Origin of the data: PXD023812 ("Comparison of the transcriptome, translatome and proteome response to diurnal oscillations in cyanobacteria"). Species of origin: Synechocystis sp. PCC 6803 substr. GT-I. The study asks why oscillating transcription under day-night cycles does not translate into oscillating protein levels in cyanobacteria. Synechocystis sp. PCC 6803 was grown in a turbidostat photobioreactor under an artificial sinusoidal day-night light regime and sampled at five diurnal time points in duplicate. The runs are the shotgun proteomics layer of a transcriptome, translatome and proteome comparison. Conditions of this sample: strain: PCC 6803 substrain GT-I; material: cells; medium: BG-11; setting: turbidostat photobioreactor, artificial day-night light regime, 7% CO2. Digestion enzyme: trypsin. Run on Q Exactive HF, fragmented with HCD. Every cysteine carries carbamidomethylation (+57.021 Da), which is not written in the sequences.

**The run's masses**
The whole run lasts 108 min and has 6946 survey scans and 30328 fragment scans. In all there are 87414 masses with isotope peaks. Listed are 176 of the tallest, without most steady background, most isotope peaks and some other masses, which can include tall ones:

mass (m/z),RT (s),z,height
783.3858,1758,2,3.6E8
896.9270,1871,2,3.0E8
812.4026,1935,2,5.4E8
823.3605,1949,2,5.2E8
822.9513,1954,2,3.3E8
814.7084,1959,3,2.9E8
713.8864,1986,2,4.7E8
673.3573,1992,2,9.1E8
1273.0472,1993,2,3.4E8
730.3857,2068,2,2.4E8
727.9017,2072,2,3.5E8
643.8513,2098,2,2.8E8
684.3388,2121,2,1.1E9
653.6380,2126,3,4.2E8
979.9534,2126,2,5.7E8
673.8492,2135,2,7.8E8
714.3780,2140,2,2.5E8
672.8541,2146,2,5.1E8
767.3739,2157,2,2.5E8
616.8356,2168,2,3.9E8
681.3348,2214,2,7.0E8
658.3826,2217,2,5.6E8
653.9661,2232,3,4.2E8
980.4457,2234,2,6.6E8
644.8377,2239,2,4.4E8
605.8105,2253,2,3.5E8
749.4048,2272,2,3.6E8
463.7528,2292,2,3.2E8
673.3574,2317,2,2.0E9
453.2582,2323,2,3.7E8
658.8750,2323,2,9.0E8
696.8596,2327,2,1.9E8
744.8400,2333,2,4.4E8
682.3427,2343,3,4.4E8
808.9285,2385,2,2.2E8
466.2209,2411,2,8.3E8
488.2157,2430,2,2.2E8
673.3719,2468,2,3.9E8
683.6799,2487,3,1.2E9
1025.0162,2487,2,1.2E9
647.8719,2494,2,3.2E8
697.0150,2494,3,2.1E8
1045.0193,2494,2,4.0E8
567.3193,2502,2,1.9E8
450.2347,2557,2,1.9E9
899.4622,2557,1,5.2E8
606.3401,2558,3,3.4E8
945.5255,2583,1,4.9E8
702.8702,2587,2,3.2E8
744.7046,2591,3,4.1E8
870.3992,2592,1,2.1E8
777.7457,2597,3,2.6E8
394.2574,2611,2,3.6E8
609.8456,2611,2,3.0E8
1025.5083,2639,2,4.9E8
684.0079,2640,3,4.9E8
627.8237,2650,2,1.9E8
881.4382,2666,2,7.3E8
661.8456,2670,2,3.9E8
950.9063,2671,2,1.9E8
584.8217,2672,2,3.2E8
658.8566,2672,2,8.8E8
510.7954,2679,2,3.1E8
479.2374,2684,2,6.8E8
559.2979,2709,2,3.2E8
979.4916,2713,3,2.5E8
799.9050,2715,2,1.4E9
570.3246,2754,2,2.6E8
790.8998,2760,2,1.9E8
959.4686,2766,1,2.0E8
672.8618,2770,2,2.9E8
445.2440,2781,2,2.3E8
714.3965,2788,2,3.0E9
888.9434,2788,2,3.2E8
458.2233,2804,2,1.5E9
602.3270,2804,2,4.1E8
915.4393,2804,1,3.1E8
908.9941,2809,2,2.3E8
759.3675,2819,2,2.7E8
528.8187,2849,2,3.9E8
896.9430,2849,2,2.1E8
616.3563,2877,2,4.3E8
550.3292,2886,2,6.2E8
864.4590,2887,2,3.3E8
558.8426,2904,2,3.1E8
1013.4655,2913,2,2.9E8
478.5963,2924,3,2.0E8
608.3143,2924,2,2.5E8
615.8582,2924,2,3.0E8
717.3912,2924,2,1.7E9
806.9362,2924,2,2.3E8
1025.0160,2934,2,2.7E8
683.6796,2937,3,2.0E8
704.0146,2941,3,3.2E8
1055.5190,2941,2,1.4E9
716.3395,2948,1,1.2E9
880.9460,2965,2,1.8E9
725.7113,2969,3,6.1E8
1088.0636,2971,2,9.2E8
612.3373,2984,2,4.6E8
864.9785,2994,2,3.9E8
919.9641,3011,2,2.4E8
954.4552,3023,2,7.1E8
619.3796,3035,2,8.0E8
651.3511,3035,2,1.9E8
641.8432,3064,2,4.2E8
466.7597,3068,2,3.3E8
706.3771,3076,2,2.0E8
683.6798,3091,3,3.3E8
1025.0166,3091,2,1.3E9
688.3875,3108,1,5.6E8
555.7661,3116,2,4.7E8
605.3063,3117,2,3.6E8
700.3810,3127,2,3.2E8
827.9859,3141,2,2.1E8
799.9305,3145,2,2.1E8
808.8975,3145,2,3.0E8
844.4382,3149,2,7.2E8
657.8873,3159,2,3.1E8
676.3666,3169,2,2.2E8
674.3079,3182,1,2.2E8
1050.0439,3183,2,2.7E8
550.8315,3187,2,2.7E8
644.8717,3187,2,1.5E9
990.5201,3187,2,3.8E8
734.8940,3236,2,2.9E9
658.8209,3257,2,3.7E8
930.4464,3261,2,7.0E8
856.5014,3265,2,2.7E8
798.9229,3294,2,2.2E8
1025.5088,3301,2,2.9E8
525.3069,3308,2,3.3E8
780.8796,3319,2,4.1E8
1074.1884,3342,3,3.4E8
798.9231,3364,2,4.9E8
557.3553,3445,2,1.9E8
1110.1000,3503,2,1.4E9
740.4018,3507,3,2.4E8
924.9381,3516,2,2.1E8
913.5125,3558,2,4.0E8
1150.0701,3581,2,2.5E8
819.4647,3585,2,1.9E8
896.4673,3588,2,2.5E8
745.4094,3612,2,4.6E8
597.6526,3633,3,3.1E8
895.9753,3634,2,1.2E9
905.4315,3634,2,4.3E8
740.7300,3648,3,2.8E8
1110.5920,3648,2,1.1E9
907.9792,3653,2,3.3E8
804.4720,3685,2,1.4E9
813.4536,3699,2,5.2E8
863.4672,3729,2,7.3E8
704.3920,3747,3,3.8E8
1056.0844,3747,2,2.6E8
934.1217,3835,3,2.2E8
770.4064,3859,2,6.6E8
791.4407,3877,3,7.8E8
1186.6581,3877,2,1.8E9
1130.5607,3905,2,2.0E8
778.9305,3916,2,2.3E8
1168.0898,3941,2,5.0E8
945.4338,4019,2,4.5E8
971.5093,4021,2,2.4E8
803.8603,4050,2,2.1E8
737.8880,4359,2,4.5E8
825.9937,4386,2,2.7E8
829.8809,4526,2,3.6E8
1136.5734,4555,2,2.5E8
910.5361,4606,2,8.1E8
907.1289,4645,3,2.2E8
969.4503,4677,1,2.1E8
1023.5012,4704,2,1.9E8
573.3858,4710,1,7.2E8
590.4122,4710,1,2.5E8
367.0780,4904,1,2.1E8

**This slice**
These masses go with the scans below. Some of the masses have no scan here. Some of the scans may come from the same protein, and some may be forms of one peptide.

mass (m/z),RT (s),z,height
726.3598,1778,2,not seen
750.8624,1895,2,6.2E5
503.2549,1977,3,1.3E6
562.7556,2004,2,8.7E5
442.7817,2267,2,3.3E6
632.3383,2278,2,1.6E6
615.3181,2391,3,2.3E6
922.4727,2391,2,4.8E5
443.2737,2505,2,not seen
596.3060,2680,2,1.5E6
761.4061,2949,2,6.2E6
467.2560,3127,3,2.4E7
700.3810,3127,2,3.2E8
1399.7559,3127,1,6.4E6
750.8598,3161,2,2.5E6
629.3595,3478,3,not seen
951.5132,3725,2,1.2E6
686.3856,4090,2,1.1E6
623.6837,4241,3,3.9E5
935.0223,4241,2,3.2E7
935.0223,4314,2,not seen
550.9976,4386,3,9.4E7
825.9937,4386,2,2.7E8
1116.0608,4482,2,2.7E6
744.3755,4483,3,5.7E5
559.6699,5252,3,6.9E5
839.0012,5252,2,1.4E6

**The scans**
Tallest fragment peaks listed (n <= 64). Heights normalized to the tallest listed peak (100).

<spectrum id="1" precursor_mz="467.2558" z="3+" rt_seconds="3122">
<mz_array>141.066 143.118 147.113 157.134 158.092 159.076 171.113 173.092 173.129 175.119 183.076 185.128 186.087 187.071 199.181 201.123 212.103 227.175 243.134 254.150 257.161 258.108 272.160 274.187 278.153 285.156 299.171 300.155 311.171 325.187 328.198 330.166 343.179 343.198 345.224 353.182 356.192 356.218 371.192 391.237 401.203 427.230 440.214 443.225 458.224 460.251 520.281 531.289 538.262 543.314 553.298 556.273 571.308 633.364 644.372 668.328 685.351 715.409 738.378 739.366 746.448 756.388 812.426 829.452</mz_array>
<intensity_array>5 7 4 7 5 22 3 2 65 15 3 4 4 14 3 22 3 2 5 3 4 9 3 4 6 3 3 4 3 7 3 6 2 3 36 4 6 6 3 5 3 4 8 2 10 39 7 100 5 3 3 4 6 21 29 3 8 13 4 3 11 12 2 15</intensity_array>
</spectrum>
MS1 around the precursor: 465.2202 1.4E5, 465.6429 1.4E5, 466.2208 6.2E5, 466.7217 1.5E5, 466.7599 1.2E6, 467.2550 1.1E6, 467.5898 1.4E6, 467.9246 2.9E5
Fragment annotation:
175.119 → y1
274.187 → y2
345.224 → y3
460.251 → y4
531.289 → y5
644.372 → y6
715.409 → y7
829.452 → y8
201.123 → b2
330.166 → b3
401.203 → b4
458.224 → b5
571.308 → b6
685.351 → b7
756.388 → b8
158.092 → y1-17
257.161 → y2-17
328.198 → y3-17
443.225 → y4-17
812.426 → y8-17
440.214 → b5-18
553.298 → b6-18
668.328 → b7-17
738.378 → b8-18
739.366 → b8-17
173.129 → a2
543.314 → a6
143.118 → int(GI-28)
157.134 → int(AL-28)
171.113 → int(GI)
185.128 → int(AL)
186.087 → int(NA)
243.134 → int(LE)
258.108 → int(EAG)
285.156 → int(GIN)
299.171 → int(INA)
356.192 → int(AGIN)
371.192 → int(LEAG)
Putative peptide: SLEAGINALADAVR
Chance of being right: 0.99
Further peaks fit a co-eluting peptide: DAILELMK, 2+, precursor 466.76. Ions: y1 147.113, b2 187.071, y2 278.153, b3 300.155, y3 391.237, y4 520.281, y5 633.364, y6 746.448

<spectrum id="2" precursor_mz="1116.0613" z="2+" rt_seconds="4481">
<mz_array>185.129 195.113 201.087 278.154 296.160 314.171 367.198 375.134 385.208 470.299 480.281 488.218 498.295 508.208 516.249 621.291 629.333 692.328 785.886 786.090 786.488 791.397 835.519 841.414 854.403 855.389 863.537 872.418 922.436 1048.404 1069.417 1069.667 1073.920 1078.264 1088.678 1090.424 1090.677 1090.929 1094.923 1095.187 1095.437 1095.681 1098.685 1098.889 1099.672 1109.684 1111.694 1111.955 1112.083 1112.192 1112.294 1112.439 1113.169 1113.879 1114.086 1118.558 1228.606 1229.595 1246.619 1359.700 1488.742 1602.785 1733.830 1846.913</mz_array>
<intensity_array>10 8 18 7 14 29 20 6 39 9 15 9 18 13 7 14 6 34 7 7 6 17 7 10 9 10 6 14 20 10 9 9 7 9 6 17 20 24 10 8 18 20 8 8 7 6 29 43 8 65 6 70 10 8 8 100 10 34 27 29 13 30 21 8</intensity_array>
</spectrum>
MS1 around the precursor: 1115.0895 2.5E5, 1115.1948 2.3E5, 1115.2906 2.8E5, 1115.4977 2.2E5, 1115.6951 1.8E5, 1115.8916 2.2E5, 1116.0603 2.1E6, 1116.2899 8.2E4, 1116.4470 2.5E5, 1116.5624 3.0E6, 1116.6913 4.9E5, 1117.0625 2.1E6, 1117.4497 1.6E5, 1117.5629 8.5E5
Fragment annotation:
278.154 → y2
508.208 → y4
621.291 → y5
692.328 → y6
791.397 → y7
922.436 → y8
1118.558 → y10
1246.619 → y11
1359.700 → y12
1488.742 → y13
1602.785 → y14
1733.830 → y15
1846.913 → y16
201.087 → b2
314.171 → b3
385.208 → b4
498.295 → b5
629.333 → b6
872.418 → b8
1228.606 → y11-18
1229.595 → y11-17
296.160 → b3-18
367.198 → b4-18
480.281 → b5-18
854.403 → b8-18
855.389 → b8-17
470.299 → a5
185.129 → int(AL)
375.134 → int(MNE)
488.218 → int(LMNE)
Putative peptide: EALALMNEIQPVMVALDDMK
Chance of being right: 0.99

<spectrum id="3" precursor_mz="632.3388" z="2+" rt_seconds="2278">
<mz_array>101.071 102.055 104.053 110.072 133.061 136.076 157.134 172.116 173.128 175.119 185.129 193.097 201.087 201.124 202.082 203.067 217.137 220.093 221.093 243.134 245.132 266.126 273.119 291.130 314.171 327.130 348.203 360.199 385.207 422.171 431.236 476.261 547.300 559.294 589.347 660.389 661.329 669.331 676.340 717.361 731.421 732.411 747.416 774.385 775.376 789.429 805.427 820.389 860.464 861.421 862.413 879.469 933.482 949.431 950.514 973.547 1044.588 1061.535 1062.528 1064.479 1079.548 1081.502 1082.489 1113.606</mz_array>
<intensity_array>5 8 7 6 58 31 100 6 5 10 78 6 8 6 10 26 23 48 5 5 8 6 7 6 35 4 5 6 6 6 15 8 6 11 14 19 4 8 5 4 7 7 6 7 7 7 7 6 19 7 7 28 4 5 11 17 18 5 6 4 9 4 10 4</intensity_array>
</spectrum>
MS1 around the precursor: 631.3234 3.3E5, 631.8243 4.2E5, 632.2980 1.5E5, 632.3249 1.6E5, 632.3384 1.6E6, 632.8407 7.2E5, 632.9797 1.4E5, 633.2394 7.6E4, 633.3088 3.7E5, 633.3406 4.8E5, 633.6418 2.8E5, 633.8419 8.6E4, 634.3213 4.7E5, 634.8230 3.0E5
Fragment annotation:
133.061 → y1
220.093 → y2
291.130 → y3
669.331 → y6
879.469 → y8
950.514 → y9
1079.548 → y10
185.129 → b2
314.171 → b3
385.207 → b4
732.411 → b7
860.464 → b8
973.547 → b9
1044.588 → b10
202.082 → y2-18
203.067 → y2-17
273.119 → y3-18
431.236 → y8-18(2+)
933.482 → y9-17
1061.535 → y10-18
1062.528 → y10-17
1113.606 → b11-18
157.134 → a2
201.087 → int(EA)
243.134 → int(LE)
266.126 → int(HQ)
348.203 → int(PLH)
476.261 → int(PLHQ)
589.347 → int(PLHQL)
101.071 → immonium Q
102.055 → immonium E
110.072 → immonium H
Putative peptide: ALEAPLHQLASN
Chance of being right: 0.99

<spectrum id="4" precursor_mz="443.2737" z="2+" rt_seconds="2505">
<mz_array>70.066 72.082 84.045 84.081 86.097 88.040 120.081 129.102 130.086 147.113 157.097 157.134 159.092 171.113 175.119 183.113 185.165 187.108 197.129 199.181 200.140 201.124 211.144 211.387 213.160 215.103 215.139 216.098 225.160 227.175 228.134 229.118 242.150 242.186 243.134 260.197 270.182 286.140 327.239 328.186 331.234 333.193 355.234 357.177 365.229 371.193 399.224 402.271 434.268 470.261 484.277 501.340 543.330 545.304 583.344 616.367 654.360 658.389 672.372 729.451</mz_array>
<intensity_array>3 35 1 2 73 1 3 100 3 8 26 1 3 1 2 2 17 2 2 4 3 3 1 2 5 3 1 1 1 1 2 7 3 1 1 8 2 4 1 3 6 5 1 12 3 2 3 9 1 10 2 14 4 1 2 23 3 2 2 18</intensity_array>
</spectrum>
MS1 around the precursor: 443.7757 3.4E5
Fragment annotation:
147.113 → y1
260.197 → y2
331.234 → y3
402.271 → y4
501.340 → y5
616.367 → y6
729.451 → y7
365.229 → y7(2+)
157.097 → b2
270.182 → b3
484.277 → b5
130.086 → y1-17
129.102 → a2
242.186 → a3
434.268 → precursor-18(2+)
171.113 → int(VA)
185.165 → int(VL-28)
187.108 → int(N[+0.9840]V-28)
201.124 → int(LN[+0.9840]-28)
213.160 → int(VL)
215.103 → int(N[+0.9840]V)
229.118 → int(LN[+0.9840])
242.150 → int(VAA)
286.140 → int(N[+0.9840]VA)
328.186 → int(VLN[+0.9840])
355.234 → int(VAAI)
357.177 → int(N[+0.9840]VAA)
399.224 → int(LN[+0.9840]VA)
72.082 → immonium V
84.081 → immonium K-17
86.097 → immonium L/I
Putative peptide: GVLN[+0.9840]VAAIK
Chance of being right: 0.99

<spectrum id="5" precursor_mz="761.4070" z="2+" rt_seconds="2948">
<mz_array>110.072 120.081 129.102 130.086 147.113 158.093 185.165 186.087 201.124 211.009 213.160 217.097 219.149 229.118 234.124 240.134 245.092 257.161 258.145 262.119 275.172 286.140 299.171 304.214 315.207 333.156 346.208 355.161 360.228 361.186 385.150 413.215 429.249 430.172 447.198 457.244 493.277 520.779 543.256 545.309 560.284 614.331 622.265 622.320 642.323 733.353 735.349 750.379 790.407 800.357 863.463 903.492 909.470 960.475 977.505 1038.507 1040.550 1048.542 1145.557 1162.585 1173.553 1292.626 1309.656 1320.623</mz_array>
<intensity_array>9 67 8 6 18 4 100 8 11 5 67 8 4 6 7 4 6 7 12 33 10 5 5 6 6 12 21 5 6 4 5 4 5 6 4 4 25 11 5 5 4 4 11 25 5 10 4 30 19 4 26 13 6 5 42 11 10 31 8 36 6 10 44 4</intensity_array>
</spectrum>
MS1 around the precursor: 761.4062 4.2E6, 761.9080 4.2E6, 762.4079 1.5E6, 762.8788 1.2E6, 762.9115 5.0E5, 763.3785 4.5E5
Fragment annotation:
147.113 → y1
275.172 → y2
346.208 → y3
493.277 → y4
622.320 → y5
750.379 → y6
863.463 → y7
977.505 → y8
1048.542 → y9
1162.585 → y10
1309.656 → y11
213.160 → b2
360.228 → b3
545.309 → b5
129.102 → y1-18
130.086 → y1-17
257.161 → y2-18
258.145 → y2-17
733.353 → y6-17
960.475 → y8-17
1145.557 → y10-17
1292.626 → y11-17
457.244 → b4-17
642.323 → b6-17
185.165 → a2
158.093 → int(NA-28)
186.087 → int(NA)
234.124 → int(FN-28)
262.119 → int(FN)
299.171 → int(ANL)
333.156 → int(FNA)
361.186 → int(VFN)
413.215 → int(NANL)
447.198 → int(FNAN)
120.081 → immonium F
Putative peptide: LVFNANLQEFAQK
Chance of being right: 0.99

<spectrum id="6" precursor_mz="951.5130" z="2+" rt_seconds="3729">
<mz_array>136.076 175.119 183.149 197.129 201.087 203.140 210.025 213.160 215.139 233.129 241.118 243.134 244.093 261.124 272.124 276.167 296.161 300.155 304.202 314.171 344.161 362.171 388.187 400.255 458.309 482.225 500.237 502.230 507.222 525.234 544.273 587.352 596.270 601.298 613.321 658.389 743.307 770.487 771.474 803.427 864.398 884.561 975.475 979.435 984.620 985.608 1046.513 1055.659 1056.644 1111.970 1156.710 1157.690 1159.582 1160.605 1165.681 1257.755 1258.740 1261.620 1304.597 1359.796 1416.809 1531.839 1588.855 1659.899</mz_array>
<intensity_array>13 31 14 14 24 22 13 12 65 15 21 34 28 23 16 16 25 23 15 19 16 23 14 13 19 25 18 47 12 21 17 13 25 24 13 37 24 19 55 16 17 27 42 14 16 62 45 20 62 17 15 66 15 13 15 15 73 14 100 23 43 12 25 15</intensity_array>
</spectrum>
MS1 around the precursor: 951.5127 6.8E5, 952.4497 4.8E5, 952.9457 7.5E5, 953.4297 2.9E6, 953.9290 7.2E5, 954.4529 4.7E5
Fragment annotation:
175.119 → y1
458.309 → y4
587.352 → y5
658.389 → y6
771.474 → y7
884.561 → y8
985.608 → y9
1056.644 → y10
1157.690 → y11
1258.740 → y12
1359.796 → y13
1416.809 → y14
1531.839 → y15
1588.855 → y16
1659.899 → y17
243.134 → b2
314.171 → b3
296.161 → b3-18
525.234 → b6-18
215.139 → a2
201.087 → int(AQ[+0.9840])
213.160 → int(LV)
244.093 → int(AGD)
272.124 → int(AQ[+0.9840]A)
Putative peptide: EIAGDGTTTATIIAQ[+0.9840]ALVR
Chance of being right: 0.99

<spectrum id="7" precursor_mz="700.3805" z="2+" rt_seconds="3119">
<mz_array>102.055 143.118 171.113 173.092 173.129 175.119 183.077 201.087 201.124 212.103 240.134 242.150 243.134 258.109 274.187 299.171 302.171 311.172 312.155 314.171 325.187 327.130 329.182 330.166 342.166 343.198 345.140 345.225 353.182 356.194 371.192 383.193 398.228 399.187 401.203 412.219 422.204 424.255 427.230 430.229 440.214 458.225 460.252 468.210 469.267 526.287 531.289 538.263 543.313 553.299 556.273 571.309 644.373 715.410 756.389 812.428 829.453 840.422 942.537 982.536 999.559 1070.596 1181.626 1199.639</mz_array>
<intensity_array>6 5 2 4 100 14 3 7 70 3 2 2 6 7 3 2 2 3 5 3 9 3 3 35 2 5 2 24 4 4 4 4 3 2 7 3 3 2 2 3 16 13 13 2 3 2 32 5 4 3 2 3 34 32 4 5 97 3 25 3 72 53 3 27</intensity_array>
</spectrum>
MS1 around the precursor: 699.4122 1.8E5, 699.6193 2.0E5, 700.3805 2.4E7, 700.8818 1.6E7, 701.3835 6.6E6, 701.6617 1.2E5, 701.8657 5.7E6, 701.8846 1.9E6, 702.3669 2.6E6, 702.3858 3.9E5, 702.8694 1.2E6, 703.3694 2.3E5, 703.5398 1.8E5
Same neutral mass as scan 1, in a different charge state and at about the same time. The peaks in common include that scan's y1, y2, y3, y4, y5, y6, y7 and y8.
Fragment annotation:
175.119 → y1
274.187 → y2
345.225 → y3
460.252 → y4
531.289 → y5
644.373 → y6
715.410 → y7
829.453 → y8
942.537 → y9
999.559 → y10
1070.596 → y11
1199.639 → y12
201.124 → b2
330.166 → b3
401.203 → b4
458.225 → b5
571.309 → b6
756.389 → b8
812.428 → y8-17
982.536 → y10-17
1181.626 → y12-18
312.155 → b3-18
383.193 → b4-18
440.214 → b5-18
553.299 → b6-18
173.129 → a2
302.171 → a3
430.229 → a5
543.313 → a6
143.118 → int(GI-28)
171.113 → int(GI)
173.092 → int(EA-28)
183.077 → int(EA-18)
201.087 → int(EA)
242.150 → int(AGI)
243.134 → int(LE)
258.109 → int(EAG)
299.171 → int(INA)
314.171 → int(LEA)
356.194 → int(AGIN)
371.192 → int(LEAG)
102.055 → immonium E
Putative peptide: SLEAGINALADAVR
Chance of being right: 0.99

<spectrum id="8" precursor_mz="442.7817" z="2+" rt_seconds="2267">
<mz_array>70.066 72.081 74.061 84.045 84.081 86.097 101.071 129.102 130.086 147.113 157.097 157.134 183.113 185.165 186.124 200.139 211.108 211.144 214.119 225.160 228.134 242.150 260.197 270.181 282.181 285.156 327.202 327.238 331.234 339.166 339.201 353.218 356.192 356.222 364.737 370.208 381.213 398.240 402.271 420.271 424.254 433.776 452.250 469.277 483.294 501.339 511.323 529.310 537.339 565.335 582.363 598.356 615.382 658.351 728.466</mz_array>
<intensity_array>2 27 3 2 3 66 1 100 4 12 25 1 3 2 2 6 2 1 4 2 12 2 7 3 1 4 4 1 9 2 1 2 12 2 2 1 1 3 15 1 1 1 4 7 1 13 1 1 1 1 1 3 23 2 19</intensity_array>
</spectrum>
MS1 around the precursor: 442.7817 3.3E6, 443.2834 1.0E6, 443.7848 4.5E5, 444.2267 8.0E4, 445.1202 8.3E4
Compared with scan 4, this peptide measures about 0.98 Da lighter. Recurring here: that scan's b2, b3, y1, y2, y3, y4 and y5. Moved by the same mass, divided by the ion's charge: that scan's b5 to 483.294, y6 to 615.382, y7 to 728.466, y7(2+) to 364.737.
Fragment annotation:
147.113 → y1
260.197 → y2
331.234 → y3
402.271 → y4
501.339 → y5
615.382 → y6
728.466 → y7
364.737 → y7(2+)
157.097 → b2
270.181 → b3
483.294 → b5
130.086 → y1-17
598.356 → y6-17
356.222 → y7-17(2+)
129.102 → a2
433.776 → precursor-18(2+)
186.124 → int(NV-28)
200.139 → int(LN-28)
214.119 → int(NV)
228.134 → int(LN)
242.150 → int(VAA)
285.156 → int(NVA)
327.202 → int(VLN)
356.192 → int(NVAA)
398.240 → int(LNVA)
72.081 → immonium V
84.081 → immonium K-17
86.097 → immonium L/I
Putative peptide: GVLNVAAIK
Chance of being right: 0.99

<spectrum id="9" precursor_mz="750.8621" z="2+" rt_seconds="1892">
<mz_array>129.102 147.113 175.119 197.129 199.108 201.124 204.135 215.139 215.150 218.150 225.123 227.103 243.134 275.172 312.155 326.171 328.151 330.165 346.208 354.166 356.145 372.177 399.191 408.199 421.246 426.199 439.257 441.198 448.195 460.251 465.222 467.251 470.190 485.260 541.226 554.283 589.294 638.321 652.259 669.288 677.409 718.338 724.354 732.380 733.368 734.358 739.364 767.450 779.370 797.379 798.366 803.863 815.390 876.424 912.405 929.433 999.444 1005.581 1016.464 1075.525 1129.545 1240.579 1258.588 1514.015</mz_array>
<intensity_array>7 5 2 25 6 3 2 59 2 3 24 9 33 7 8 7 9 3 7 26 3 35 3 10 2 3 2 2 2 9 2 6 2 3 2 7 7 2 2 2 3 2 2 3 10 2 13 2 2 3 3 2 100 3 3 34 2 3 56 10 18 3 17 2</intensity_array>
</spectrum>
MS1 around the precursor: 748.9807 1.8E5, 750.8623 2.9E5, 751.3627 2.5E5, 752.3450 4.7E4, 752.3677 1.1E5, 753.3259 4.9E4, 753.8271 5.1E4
Fragment annotation:
147.113 → y1
218.150 → y2
275.172 → y3
346.208 → y4
460.251 → y5
589.294 → y6
718.338 → y7
815.390 → y8
408.199 → y8(2+)
929.433 → y9
465.222 → y9(2+)
1016.464 → y10
1129.545 → y11
1258.588 → y12
243.134 → b2
372.177 → b3
485.260 → b4
129.102 → y1-18
201.124 → y2-17
797.379 → y8-18
798.366 → y8-17
399.191 → y8-18(2+)
912.405 → y9-17
999.444 → y10-17
1240.579 → y12-18
225.123 → b2-18
354.166 → b3-18
467.251 → b4-18
554.283 → b5-18
215.139 → a2
199.108 → int(PE-28)
227.103 → int(PE)
312.155 → int(ELS-18)
330.165 → int(ELS)
356.145 → int(PEE)
470.190 → int(NPEE)
541.226 → int(PEENA)
Putative peptide: EIELSNPEENAGAK
Chance of being right: 0.99

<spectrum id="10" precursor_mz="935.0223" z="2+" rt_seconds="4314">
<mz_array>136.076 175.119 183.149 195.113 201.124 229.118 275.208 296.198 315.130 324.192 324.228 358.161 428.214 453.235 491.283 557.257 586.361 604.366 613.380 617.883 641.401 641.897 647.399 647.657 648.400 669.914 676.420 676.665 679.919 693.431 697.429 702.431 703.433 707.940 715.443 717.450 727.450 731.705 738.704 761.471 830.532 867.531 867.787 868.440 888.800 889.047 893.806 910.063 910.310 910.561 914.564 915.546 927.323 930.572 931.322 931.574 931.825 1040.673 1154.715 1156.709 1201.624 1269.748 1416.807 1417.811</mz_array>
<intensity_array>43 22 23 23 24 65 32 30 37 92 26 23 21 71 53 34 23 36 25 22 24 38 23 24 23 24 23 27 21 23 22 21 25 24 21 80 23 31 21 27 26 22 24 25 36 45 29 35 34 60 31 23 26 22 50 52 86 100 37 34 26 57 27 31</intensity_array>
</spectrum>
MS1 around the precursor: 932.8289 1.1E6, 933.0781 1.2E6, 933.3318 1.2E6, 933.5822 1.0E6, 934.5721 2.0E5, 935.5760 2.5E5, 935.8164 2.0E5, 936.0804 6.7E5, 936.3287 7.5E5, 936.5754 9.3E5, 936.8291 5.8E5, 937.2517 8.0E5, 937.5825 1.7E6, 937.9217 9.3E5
Fragment annotation:
275.208 → y2
491.283 → y4
604.366 → y5
717.450 → y6
830.532 → y7
1040.673 → y9
1154.715 → y10
1269.748 → y11
1416.807 → y12
324.192 → b3
453.235 → b4
586.361 → y5-18
296.198 → a3
324.228 → int(PLI)
1417.811 → y12 iso1
Putative peptide: [-17.0265]-QLVEFDNPLILITDKK
Chance of being right: 0.99

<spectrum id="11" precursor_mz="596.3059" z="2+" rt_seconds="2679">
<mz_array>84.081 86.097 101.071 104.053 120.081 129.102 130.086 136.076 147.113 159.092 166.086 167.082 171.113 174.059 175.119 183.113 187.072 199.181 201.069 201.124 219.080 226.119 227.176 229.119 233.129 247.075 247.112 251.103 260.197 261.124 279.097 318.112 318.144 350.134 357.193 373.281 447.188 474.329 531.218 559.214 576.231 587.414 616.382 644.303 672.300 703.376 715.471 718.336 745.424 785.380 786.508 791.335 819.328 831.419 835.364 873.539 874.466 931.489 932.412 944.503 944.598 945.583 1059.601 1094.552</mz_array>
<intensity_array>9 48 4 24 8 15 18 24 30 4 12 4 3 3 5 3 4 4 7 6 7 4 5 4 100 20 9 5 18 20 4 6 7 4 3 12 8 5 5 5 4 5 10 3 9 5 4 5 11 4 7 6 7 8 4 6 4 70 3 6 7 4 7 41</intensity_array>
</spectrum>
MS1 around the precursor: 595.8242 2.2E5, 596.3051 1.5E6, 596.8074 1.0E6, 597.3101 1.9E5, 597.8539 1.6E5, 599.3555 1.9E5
Fragment annotation:
147.113 → y1
260.197 → y2
373.281 → y3
616.382 → y5
745.424 → y6
874.466 → y7
931.489 → y8
1094.552 → y9
261.124 → b2
318.144 → b3
447.188 → b4
576.231 → b5
819.328 → b7
932.412 → b8
129.102 → y1-18
130.086 → y1-17
233.129 → a2
791.335 → a7
187.072 → int(GE)
199.181 → int(LI-28)
227.176 → int(LI)
350.134 → int(YGE)
357.193 → int(GWL)
84.081 → immonium K-17
86.097 → immonium L/I
136.076 → immonium Y
159.092 → immonium W
Putative peptide: PYGEEGWLIK
Chance of being right: 0.99

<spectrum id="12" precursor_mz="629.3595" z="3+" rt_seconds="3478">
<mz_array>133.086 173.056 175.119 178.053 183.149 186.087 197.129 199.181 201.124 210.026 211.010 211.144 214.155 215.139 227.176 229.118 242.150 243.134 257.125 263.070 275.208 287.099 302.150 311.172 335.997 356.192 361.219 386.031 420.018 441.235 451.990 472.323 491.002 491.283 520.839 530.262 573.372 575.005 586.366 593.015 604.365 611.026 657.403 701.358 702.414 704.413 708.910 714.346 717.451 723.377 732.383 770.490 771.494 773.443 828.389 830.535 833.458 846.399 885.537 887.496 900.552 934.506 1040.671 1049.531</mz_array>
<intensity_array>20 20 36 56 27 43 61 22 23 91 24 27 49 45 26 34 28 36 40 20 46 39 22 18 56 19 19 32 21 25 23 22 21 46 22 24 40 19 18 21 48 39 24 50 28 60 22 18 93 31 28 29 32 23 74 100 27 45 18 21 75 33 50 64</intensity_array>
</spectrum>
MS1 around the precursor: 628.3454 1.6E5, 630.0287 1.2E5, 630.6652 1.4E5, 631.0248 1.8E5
Against scan 10, this peptide measures about 17.03 Da heavier. The peaks in common include that scan's y2, y4, y5, y6, y7 and y9.
Fragment annotation:
275.208 → y2
491.283 → y4
604.365 → y5
717.451 → y6
830.535 → y7
1040.671 → y9
520.839 → y9(2+)
708.910 → y12(2+)
242.150 → b2
846.399 → b7
714.346 → b6-18
828.389 → b7-18
214.155 → a2
Putative peptide: QLVEFDNPLILITDKK
Chance of being right: 0.99

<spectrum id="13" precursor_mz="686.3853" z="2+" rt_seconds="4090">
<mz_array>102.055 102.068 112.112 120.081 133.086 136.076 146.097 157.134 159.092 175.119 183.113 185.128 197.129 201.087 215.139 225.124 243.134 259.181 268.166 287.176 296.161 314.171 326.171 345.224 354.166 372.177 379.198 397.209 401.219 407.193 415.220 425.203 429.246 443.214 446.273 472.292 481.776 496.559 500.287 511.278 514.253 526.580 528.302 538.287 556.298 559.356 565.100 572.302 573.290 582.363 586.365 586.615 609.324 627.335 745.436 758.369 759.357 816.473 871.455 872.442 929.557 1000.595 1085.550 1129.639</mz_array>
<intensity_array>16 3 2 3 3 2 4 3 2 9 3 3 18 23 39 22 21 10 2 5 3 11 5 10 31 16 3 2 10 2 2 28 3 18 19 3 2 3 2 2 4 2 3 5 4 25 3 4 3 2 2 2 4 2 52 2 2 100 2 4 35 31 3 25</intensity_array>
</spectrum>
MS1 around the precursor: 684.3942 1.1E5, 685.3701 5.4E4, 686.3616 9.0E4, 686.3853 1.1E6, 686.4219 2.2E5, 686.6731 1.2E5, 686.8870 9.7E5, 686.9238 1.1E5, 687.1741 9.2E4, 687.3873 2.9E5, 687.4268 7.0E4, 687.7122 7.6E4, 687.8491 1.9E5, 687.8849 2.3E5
Fragment annotation:
175.119 → y1
345.224 → y3
446.273 → y4
559.356 → y5
745.436 → y6
816.473 → y7
929.557 → y8
1000.595 → y9
1129.639 → y10
243.134 → b2
372.177 → b3
443.214 → b4
556.298 → b5
627.335 → b6
429.246 → y4-17
225.124 → b2-18
354.166 → b3-18
425.203 → b4-18
538.287 → b5-18
609.324 → b6-18
102.055 → a1
215.139 → a2
415.220 → a4
528.302 → a5
157.134 → int(AI-28)
185.128 → int(AI)
201.087 → int(EA)
296.161 → int(LEA-18)
314.171 → int(LEA)
401.219 → int(WLT)
159.092 → immonium W
Putative peptide: ELEAIAWLTGLR
Chance of being right: 0.99

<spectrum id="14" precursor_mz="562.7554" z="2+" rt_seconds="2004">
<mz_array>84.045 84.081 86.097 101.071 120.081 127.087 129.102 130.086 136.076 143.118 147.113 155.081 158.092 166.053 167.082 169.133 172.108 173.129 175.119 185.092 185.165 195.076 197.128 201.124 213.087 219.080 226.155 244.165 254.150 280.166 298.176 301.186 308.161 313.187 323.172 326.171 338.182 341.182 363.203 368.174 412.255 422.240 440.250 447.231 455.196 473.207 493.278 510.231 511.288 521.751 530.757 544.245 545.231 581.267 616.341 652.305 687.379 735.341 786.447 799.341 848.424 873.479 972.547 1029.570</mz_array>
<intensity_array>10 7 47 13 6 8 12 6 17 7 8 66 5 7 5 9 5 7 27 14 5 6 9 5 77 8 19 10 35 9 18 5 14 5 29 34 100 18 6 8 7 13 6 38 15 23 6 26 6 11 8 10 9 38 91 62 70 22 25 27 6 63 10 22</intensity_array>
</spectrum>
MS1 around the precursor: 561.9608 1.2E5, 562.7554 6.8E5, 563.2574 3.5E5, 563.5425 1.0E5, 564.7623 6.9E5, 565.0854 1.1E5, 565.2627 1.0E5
Fragment annotation:
175.119 → y1
338.182 → y2
510.231 → y4
581.267 → y5
652.305 → y6
799.341 → y7
213.087 → b2
326.171 → b3
473.207 → b4
544.245 → b5
158.092 → y1-17
735.341 → y7-64
848.424 → y8-64
195.076 → b2-18
308.161 → b3-18
455.196 → b4-18
185.092 → a2
298.176 → a3
530.757 → precursor-64(2+)
219.080 → int(M[+15.9949]A)
84.045 → immonium E-18
86.097 → immonium L/I
136.076 → immonium Y
Putative peptide: [+26.0157]-EGLM[+15.9949]AAGDYR
Chance of being right: 0.70

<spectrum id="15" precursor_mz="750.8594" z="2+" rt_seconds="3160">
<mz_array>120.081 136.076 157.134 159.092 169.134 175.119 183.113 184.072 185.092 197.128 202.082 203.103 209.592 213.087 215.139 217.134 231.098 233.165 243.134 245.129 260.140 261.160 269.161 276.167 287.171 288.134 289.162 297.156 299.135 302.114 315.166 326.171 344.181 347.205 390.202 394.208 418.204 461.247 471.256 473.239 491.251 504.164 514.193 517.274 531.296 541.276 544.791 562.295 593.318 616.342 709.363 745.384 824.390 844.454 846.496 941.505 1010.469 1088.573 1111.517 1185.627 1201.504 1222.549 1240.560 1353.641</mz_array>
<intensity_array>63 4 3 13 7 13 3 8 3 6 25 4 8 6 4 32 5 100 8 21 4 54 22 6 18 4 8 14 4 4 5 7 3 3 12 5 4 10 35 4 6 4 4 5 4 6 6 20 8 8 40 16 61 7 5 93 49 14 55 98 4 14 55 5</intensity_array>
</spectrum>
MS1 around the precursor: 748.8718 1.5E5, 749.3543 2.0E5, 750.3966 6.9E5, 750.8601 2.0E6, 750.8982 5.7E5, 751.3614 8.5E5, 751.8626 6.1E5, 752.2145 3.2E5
Fragment annotation:
175.119 → y1
276.167 → y2
347.205 → y3
461.247 → y4
562.295 → y5
709.363 → y6
824.390 → y7
1010.469 → y8
1111.517 → y9
1240.560 → y10
1353.641 → y11
261.160 → b2
390.202 → b3
491.251 → b4
1222.549 → y10-18
473.239 → b4-18
233.165 → a2
203.103 → int(ET-28)
213.087 → int(ET-18)
215.139 → int(LE-28)
231.098 → int(ET)
243.134 → int(LE)
260.140 → int(TW-28)
288.134 → int(TW)
302.114 → int(WD)
326.171 → int(LET-18)
344.181 → int(LET)
120.081 → immonium F
159.092 → immonium W
Putative peptide: FLETWDFTNATR
Chance of being right: 0.99
Further peaks fit a co-eluting peptide: GGSLPFPVEVVENR, 2+, precursor 750.40. Ions: b3 202.082, y2 289.162, b4 315.166, y3 418.204, y4 517.274, y5 616.342, y6 745.384, y7 844.454, y8 941.505, y9 1088.573, y10 1185.627

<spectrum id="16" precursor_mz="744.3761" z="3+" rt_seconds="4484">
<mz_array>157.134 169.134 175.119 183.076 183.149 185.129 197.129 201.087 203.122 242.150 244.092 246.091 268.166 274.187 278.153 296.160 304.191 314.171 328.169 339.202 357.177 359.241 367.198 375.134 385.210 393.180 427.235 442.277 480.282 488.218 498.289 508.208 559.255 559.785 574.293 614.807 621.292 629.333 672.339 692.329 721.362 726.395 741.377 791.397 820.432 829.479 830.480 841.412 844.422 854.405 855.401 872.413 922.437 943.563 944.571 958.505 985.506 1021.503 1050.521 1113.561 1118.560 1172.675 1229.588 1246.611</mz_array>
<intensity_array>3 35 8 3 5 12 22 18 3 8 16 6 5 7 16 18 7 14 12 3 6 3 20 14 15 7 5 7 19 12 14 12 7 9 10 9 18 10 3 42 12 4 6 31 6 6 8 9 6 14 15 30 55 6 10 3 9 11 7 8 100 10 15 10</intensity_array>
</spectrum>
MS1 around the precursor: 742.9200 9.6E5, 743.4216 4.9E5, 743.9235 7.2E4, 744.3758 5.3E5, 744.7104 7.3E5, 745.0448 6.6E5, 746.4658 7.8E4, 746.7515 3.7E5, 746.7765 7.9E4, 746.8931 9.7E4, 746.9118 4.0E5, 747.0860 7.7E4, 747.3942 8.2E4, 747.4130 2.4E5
Same neutral mass as scan 2, in a different charge state and at about the same time. Shared peaks include scan 2's y2, y4, y5, y6, y7, y8, y10 and y11.
Fragment annotation:
278.153 → y2
393.180 → y3
508.208 → y4
621.292 → y5
692.329 → y6
791.397 → y7
922.437 → y8
1021.503 → y9
1118.560 → y10
559.785 → y10(2+)
1246.611 → y11
201.087 → b2
314.171 → b3
385.210 → b4
498.289 → b5
629.333 → b6
872.413 → b8
985.506 → b9
1113.561 → b10
246.091 → y4-17(2+)
1229.588 → y11-17
614.807 → y11-18(2+)
183.076 → b2-18
296.160 → b3-18
367.198 → b4-18
480.282 → b5-18
854.405 → b8-18
844.422 → a8
157.134 → int(AL-28)
169.134 → int(PV-28)
185.129 → int(AL)
197.129 → int(PV)
242.150 → int(IQ)
244.092 → int(NE)
328.169 → int(PVM)
339.202 → int(IQP)
357.177 → int(NEI)
375.134 → int(MNE)
427.235 → int(PVMV)
488.218 → int(LMNE)
855.401 → b8-18 iso1
Putative peptide: EALALMNEIQPVMVALDDMK
Chance of being right: 0.99

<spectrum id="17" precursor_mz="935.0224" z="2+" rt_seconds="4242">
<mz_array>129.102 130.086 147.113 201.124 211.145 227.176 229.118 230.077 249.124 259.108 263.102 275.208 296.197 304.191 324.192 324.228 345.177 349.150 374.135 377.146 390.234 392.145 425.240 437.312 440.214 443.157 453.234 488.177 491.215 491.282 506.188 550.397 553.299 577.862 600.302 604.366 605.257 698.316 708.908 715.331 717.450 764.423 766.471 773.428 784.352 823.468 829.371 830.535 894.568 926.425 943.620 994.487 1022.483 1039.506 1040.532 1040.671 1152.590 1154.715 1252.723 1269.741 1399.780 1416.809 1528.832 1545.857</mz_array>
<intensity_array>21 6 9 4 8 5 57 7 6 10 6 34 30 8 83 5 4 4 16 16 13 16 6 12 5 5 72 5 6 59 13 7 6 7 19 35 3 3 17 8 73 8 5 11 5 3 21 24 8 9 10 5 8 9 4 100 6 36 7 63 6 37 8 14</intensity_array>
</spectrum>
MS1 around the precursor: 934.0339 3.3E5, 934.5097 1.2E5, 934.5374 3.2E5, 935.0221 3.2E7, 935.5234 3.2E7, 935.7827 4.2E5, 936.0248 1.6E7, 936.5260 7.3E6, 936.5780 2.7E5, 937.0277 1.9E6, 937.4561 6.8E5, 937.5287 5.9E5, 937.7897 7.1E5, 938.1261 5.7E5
Same precursor as scan 10. The peaks in common include scan 10's y4, y5, y6, y7, y9, y10, y11 and y12.
Fragment annotation:
147.113 → y1
275.208 → y2
390.234 → y3
491.282 → y4
604.366 → y5
717.450 → y6
830.535 → y7
943.620 → y8
1040.671 → y9
1154.715 → y10
577.862 → y10(2+)
1269.741 → y11
1416.809 → y12
708.908 → y12(2+)
1545.857 → y13
773.428 → y13(2+)
324.192 → b3
453.234 → b4
600.302 → b5
715.331 → b6
829.371 → b7
926.425 → b8
1039.506 → b9
1152.590 → b10
129.102 → y1-18
130.086 → y1-17
1252.723 → y11-17
1399.780 → y12-17
1528.832 → y13-17
764.423 → y13-18(2+)
1022.483 → b9-17
296.197 → a3
425.240 → a4
201.124 → int(VE-28)
211.145 → int(PL)
227.176 → int(LI)
229.118 → int(VE)
230.077 → int(DN)
263.102 → int(FD)
324.228 → int(PLI)
345.177 → int(TDK)
374.135 → int(EFD-18)
377.146 → int(FDN)
392.145 → int(EFD)
437.312 → int(PLIL)
440.214 → int(DNPL)
491.215 → int(VEFD)
506.188 → int(EFDN)
550.397 → int(PLILI)
Putative peptide: [-17.0265]-QLVEFDNPLILITDKK
Chance of being right: 0.99

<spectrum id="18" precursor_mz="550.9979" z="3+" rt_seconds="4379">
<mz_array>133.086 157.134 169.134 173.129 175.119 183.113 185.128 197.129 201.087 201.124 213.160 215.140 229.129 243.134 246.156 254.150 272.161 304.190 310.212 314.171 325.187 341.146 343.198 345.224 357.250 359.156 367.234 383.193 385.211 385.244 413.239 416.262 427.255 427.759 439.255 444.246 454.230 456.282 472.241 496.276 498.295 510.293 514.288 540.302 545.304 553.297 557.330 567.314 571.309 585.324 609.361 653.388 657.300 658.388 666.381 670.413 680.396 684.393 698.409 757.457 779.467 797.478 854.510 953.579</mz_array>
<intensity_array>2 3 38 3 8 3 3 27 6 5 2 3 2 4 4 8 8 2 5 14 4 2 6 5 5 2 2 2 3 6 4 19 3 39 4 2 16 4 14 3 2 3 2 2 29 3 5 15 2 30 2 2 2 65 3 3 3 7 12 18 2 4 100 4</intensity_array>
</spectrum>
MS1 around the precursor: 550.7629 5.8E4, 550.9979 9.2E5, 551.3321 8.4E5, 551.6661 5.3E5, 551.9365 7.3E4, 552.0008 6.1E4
Fragment annotation:
175.119 → y1
246.156 → y2
345.224 → y3
416.262 → y4
545.304 → y5
658.388 → y6
757.457 → y7
854.510 → y8
427.759 → y8(2+)
953.579 → y9
201.124 → b2
272.161 → b3
385.244 → b4
456.282 → b5
585.324 → b6
698.409 → b7
797.478 → b8
229.129 → y2-17
183.113 → b2-18
254.150 → b3-18
367.234 → b4-18
567.314 → b6-18
680.396 → b7-18
779.467 → b8-18
173.129 → a2
357.250 → a4
557.330 → a6
670.413 → a7
157.134 → int(AI-28)
169.134 → int(VP-28)
185.128 → int(AI)
197.129 → int(VP)
201.087 → int(AE)
213.160 → int(LV)
215.140 → int(EL-28)
243.134 → int(EL)
310.212 → int(LVP)
314.171 → int(IAE)
343.198 → int(SAIA)
385.211 → int(AIAE)
413.239 → int(AELV)
427.255 → int(IAEL)
439.255 → int(ELVP)
510.293 → int(PVLEA)
609.361 → int(PVLEAV)
Putative peptide: ISAIAELVPVLEAVAR
Chance of being right: 0.99

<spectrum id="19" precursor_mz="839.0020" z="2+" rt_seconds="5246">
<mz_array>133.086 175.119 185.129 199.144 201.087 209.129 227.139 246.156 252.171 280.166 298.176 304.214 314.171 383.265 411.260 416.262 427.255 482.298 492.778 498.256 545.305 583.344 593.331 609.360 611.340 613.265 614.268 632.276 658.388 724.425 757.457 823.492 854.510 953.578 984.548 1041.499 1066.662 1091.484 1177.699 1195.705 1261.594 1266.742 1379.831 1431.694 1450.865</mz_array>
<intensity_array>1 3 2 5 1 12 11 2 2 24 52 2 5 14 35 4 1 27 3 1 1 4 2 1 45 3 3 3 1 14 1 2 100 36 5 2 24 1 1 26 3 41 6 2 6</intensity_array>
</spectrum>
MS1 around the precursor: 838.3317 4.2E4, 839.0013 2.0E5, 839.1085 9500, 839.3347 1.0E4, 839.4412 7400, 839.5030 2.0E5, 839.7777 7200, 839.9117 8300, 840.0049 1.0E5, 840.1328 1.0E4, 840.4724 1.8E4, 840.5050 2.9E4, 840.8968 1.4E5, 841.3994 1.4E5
Compared with scan 18, this peptide measures about 26.02 Da heavier. Recurring here: scan 18's y1, y2, y4, y5, y6, y7, y8 and y9. Shifted by that mass: that scan's b2 to 227.139, b3 to 298.176, b4 to 411.260, b5 to 482.298, b6 to 611.340.
Fragment annotation:
175.119 → y1
246.156 → y2
416.262 → y4
545.305 → y5
658.388 → y6
757.457 → y7
854.510 → y8
953.578 → y9
1066.662 → y10
1195.705 → y11
1266.742 → y12
1379.831 → y13
1450.865 → y14
227.139 → b2
298.176 → b3
411.260 → b4
482.298 → b5
611.340 → b6
724.425 → b7
823.492 → b8
1177.699 → y11-18
209.129 → b2-18
280.166 → b3-18
593.331 → b6-18
199.144 → a2
383.265 → a4
583.344 → a6
185.129 → int(AI)
201.087 → int(AE)
314.171 → int(IAE)
427.255 → int(IAEL)
609.360 → int(PVLEAV)
Putative peptide: [+26.0157]-ISAIAELVPVLEAVAR
Chance of being right: 0.90

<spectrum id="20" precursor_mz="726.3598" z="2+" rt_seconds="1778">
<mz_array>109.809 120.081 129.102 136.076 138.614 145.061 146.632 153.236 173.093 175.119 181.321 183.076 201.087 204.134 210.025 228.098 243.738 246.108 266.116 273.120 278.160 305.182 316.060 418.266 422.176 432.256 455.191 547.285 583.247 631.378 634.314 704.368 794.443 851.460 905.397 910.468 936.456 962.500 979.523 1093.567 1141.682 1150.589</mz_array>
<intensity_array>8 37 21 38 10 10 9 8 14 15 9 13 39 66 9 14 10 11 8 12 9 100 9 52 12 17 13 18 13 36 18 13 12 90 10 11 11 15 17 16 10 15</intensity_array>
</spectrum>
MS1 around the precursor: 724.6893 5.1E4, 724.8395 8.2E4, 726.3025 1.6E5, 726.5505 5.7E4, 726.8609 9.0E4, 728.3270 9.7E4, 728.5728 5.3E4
Fragment annotation:
204.134 → y2
305.182 → y3
418.266 → y4
631.378 → y6
794.443 → y7
851.460 → y8
979.523 → y9
1093.567 → y10
547.285 → y10(2+)
1150.589 → y11
201.087 → b2
129.102 → y1-18
962.500 → y9-17
183.076 → b2-18
455.191 → b5-18
583.247 → b6-18
173.093 → a2
273.120 → int(TGN)
136.076 → immonium Y
Putative peptide: EATGNQGYNVITGK
Chance of being right: 0.99

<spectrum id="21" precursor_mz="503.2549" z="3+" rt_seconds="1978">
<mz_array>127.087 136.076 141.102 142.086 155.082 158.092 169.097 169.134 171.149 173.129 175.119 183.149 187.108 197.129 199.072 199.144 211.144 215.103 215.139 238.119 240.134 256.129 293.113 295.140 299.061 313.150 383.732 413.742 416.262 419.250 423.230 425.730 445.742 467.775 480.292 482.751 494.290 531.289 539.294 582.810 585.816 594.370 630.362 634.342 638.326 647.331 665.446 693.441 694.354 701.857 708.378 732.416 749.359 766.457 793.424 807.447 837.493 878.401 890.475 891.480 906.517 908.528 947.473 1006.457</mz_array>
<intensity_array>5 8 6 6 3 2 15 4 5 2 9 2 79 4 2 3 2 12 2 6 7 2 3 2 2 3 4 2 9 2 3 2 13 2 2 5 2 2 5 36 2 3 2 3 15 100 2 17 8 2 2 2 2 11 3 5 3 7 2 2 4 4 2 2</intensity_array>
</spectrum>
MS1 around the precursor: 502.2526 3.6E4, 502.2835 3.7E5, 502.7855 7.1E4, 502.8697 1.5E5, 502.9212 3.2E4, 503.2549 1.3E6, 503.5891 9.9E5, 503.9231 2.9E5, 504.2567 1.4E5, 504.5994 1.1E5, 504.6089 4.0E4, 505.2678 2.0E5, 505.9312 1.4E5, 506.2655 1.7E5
Fragment annotation:
175.119 → y1
416.262 → y3
531.289 → y4
694.354 → y5
425.730 → y6(2+)
482.751 → y7(2+)
539.294 → y8(2+)
582.810 → y9(2+)
647.331 → y10(2+)
215.103 → b2
158.092 → y1-17
947.473 → y7-17
638.326 → y10-18(2+)
187.108 → a2
136.076 → immonium Y
Putative peptide: DVESLNRYDQIR
Chance of being right: 0.99

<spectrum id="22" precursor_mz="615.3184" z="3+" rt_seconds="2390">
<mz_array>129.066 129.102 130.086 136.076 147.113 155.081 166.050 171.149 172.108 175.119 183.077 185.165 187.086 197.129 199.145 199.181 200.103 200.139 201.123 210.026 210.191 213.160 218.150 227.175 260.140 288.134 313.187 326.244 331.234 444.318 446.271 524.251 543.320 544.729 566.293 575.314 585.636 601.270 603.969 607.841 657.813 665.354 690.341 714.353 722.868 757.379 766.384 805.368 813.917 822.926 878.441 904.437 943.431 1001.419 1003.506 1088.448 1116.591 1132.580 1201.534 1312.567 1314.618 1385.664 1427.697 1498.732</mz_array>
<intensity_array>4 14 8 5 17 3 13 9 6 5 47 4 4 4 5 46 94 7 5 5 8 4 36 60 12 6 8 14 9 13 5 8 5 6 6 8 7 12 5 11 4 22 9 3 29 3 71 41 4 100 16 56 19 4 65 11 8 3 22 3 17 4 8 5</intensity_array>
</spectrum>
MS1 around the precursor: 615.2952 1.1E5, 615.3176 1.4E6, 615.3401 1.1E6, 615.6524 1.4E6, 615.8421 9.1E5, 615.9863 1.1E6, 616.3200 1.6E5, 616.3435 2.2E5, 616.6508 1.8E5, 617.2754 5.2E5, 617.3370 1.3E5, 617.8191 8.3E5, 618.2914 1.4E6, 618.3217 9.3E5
Fragment annotation:
147.113 → y1
218.150 → y2
331.234 → y3
444.318 → y4
543.320 → y10(2+)
607.841 → y11(2+)
665.354 → y12(2+)
722.868 → y13(2+)
766.384 → y14(2+)
822.926 → y15(2+)
200.103 → b2
313.187 → b3
129.102 → y1-18
130.086 → y1-17
200.139 → y2-18
201.123 → y2-17
1427.697 → y13-17
714.353 → y13-17(2+)
757.379 → y14-18(2+)
878.441 → y16-17(2+)
183.077 → b2-17
172.108 → a2
199.181 → int(II-28)
227.175 → int(II)
Putative peptide: AQLSN[+0.9840]DEERVAADIIAK
Chance of being right: 0.99

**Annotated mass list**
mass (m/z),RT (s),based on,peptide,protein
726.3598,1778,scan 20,EATGNQGYNVITGK,groEL2
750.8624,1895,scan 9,EIELSNPEENAGAK,groEL2
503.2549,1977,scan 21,DVESLNRYDQIR,cysH
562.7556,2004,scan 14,[+26.0157]-EGLM[+15.9949]AAGDYR (uncertain),"gcvH, if the peptide is right"
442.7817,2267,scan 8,GVLNVAAIK,groEL2
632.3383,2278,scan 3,ALEAPLHQLASN,groEL2
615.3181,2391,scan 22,AQLSN[+0.9840]DEERVAADIIAK,groEL2
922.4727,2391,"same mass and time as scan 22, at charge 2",AQLSN[+0.9840]DEERVAADIIAK,groEL2
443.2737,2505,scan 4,GVLN[+0.9840]VAAIK,groEL2
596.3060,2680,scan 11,PYGEEGWLIK,gcvH
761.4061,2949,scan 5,LVFNANLQEFAQK,Slr0326 protein (Q55533)
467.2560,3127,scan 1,SLEAGINALADAVR,groEL2
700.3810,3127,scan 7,SLEAGINALADAVR,groEL2
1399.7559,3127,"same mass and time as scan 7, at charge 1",SLEAGINALADAVR,groEL2
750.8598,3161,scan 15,FLETWDFTNATR,Slr1772 protein (P72765)
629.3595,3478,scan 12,QLVEFDNPLILITDKK,groEL2
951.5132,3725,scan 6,EIAGDGTTTATIIAQ[+0.9840]ALVR,groEL2
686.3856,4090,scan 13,ELEAIAWLTGLR,cysH
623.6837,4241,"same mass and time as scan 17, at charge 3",[-17.0265]-QLVEFDNPLILITDKK,groEL2
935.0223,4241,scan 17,[-17.0265]-QLVEFDNPLILITDKK,groEL2
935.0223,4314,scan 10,[-17.0265]-QLVEFDNPLILITDKK,groEL2
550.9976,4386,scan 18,ISAIAELVPVLEAVAR,groEL2
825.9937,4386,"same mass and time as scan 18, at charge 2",ISAIAELVPVLEAVAR,groEL2
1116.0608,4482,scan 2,EALALMNEIQPVMVALDDMK,Slr1772 protein (P72765)
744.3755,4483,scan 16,EALALMNEIQPVMVALDDMK,Slr1772 protein (P72765)
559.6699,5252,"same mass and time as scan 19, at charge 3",[+26.0157]-ISAIAELVPVLEAVAR,groEL2
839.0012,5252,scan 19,[+26.0157]-ISAIAELVPVLEAVAR,groEL2

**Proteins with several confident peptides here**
- Scans 1, 3, 4, 6, 7, 8, 9, 10, 12, 17, 18, 19, 20 and 22: 9 peptides of Chaperonin GroEL 2 (groEL2, P22034). These scans cover residues 14-27, 58-71, 82-100, 209-240, 267-275, 431-459 and 473-486 of its 552 residues.
- Scans 2, 15 and 16: 2 peptides of Slr1772 protein (slr1772, P72765). These scans cover residues 174-193 and 240-251 of its 377 residues.
- Scans 13 and 21: 2 peptides of Phosphoadenosine 5'-phosphosulfate reductase (cysH, P72794). These scans cover residues 114-125 and 136-147 of its 249 residues.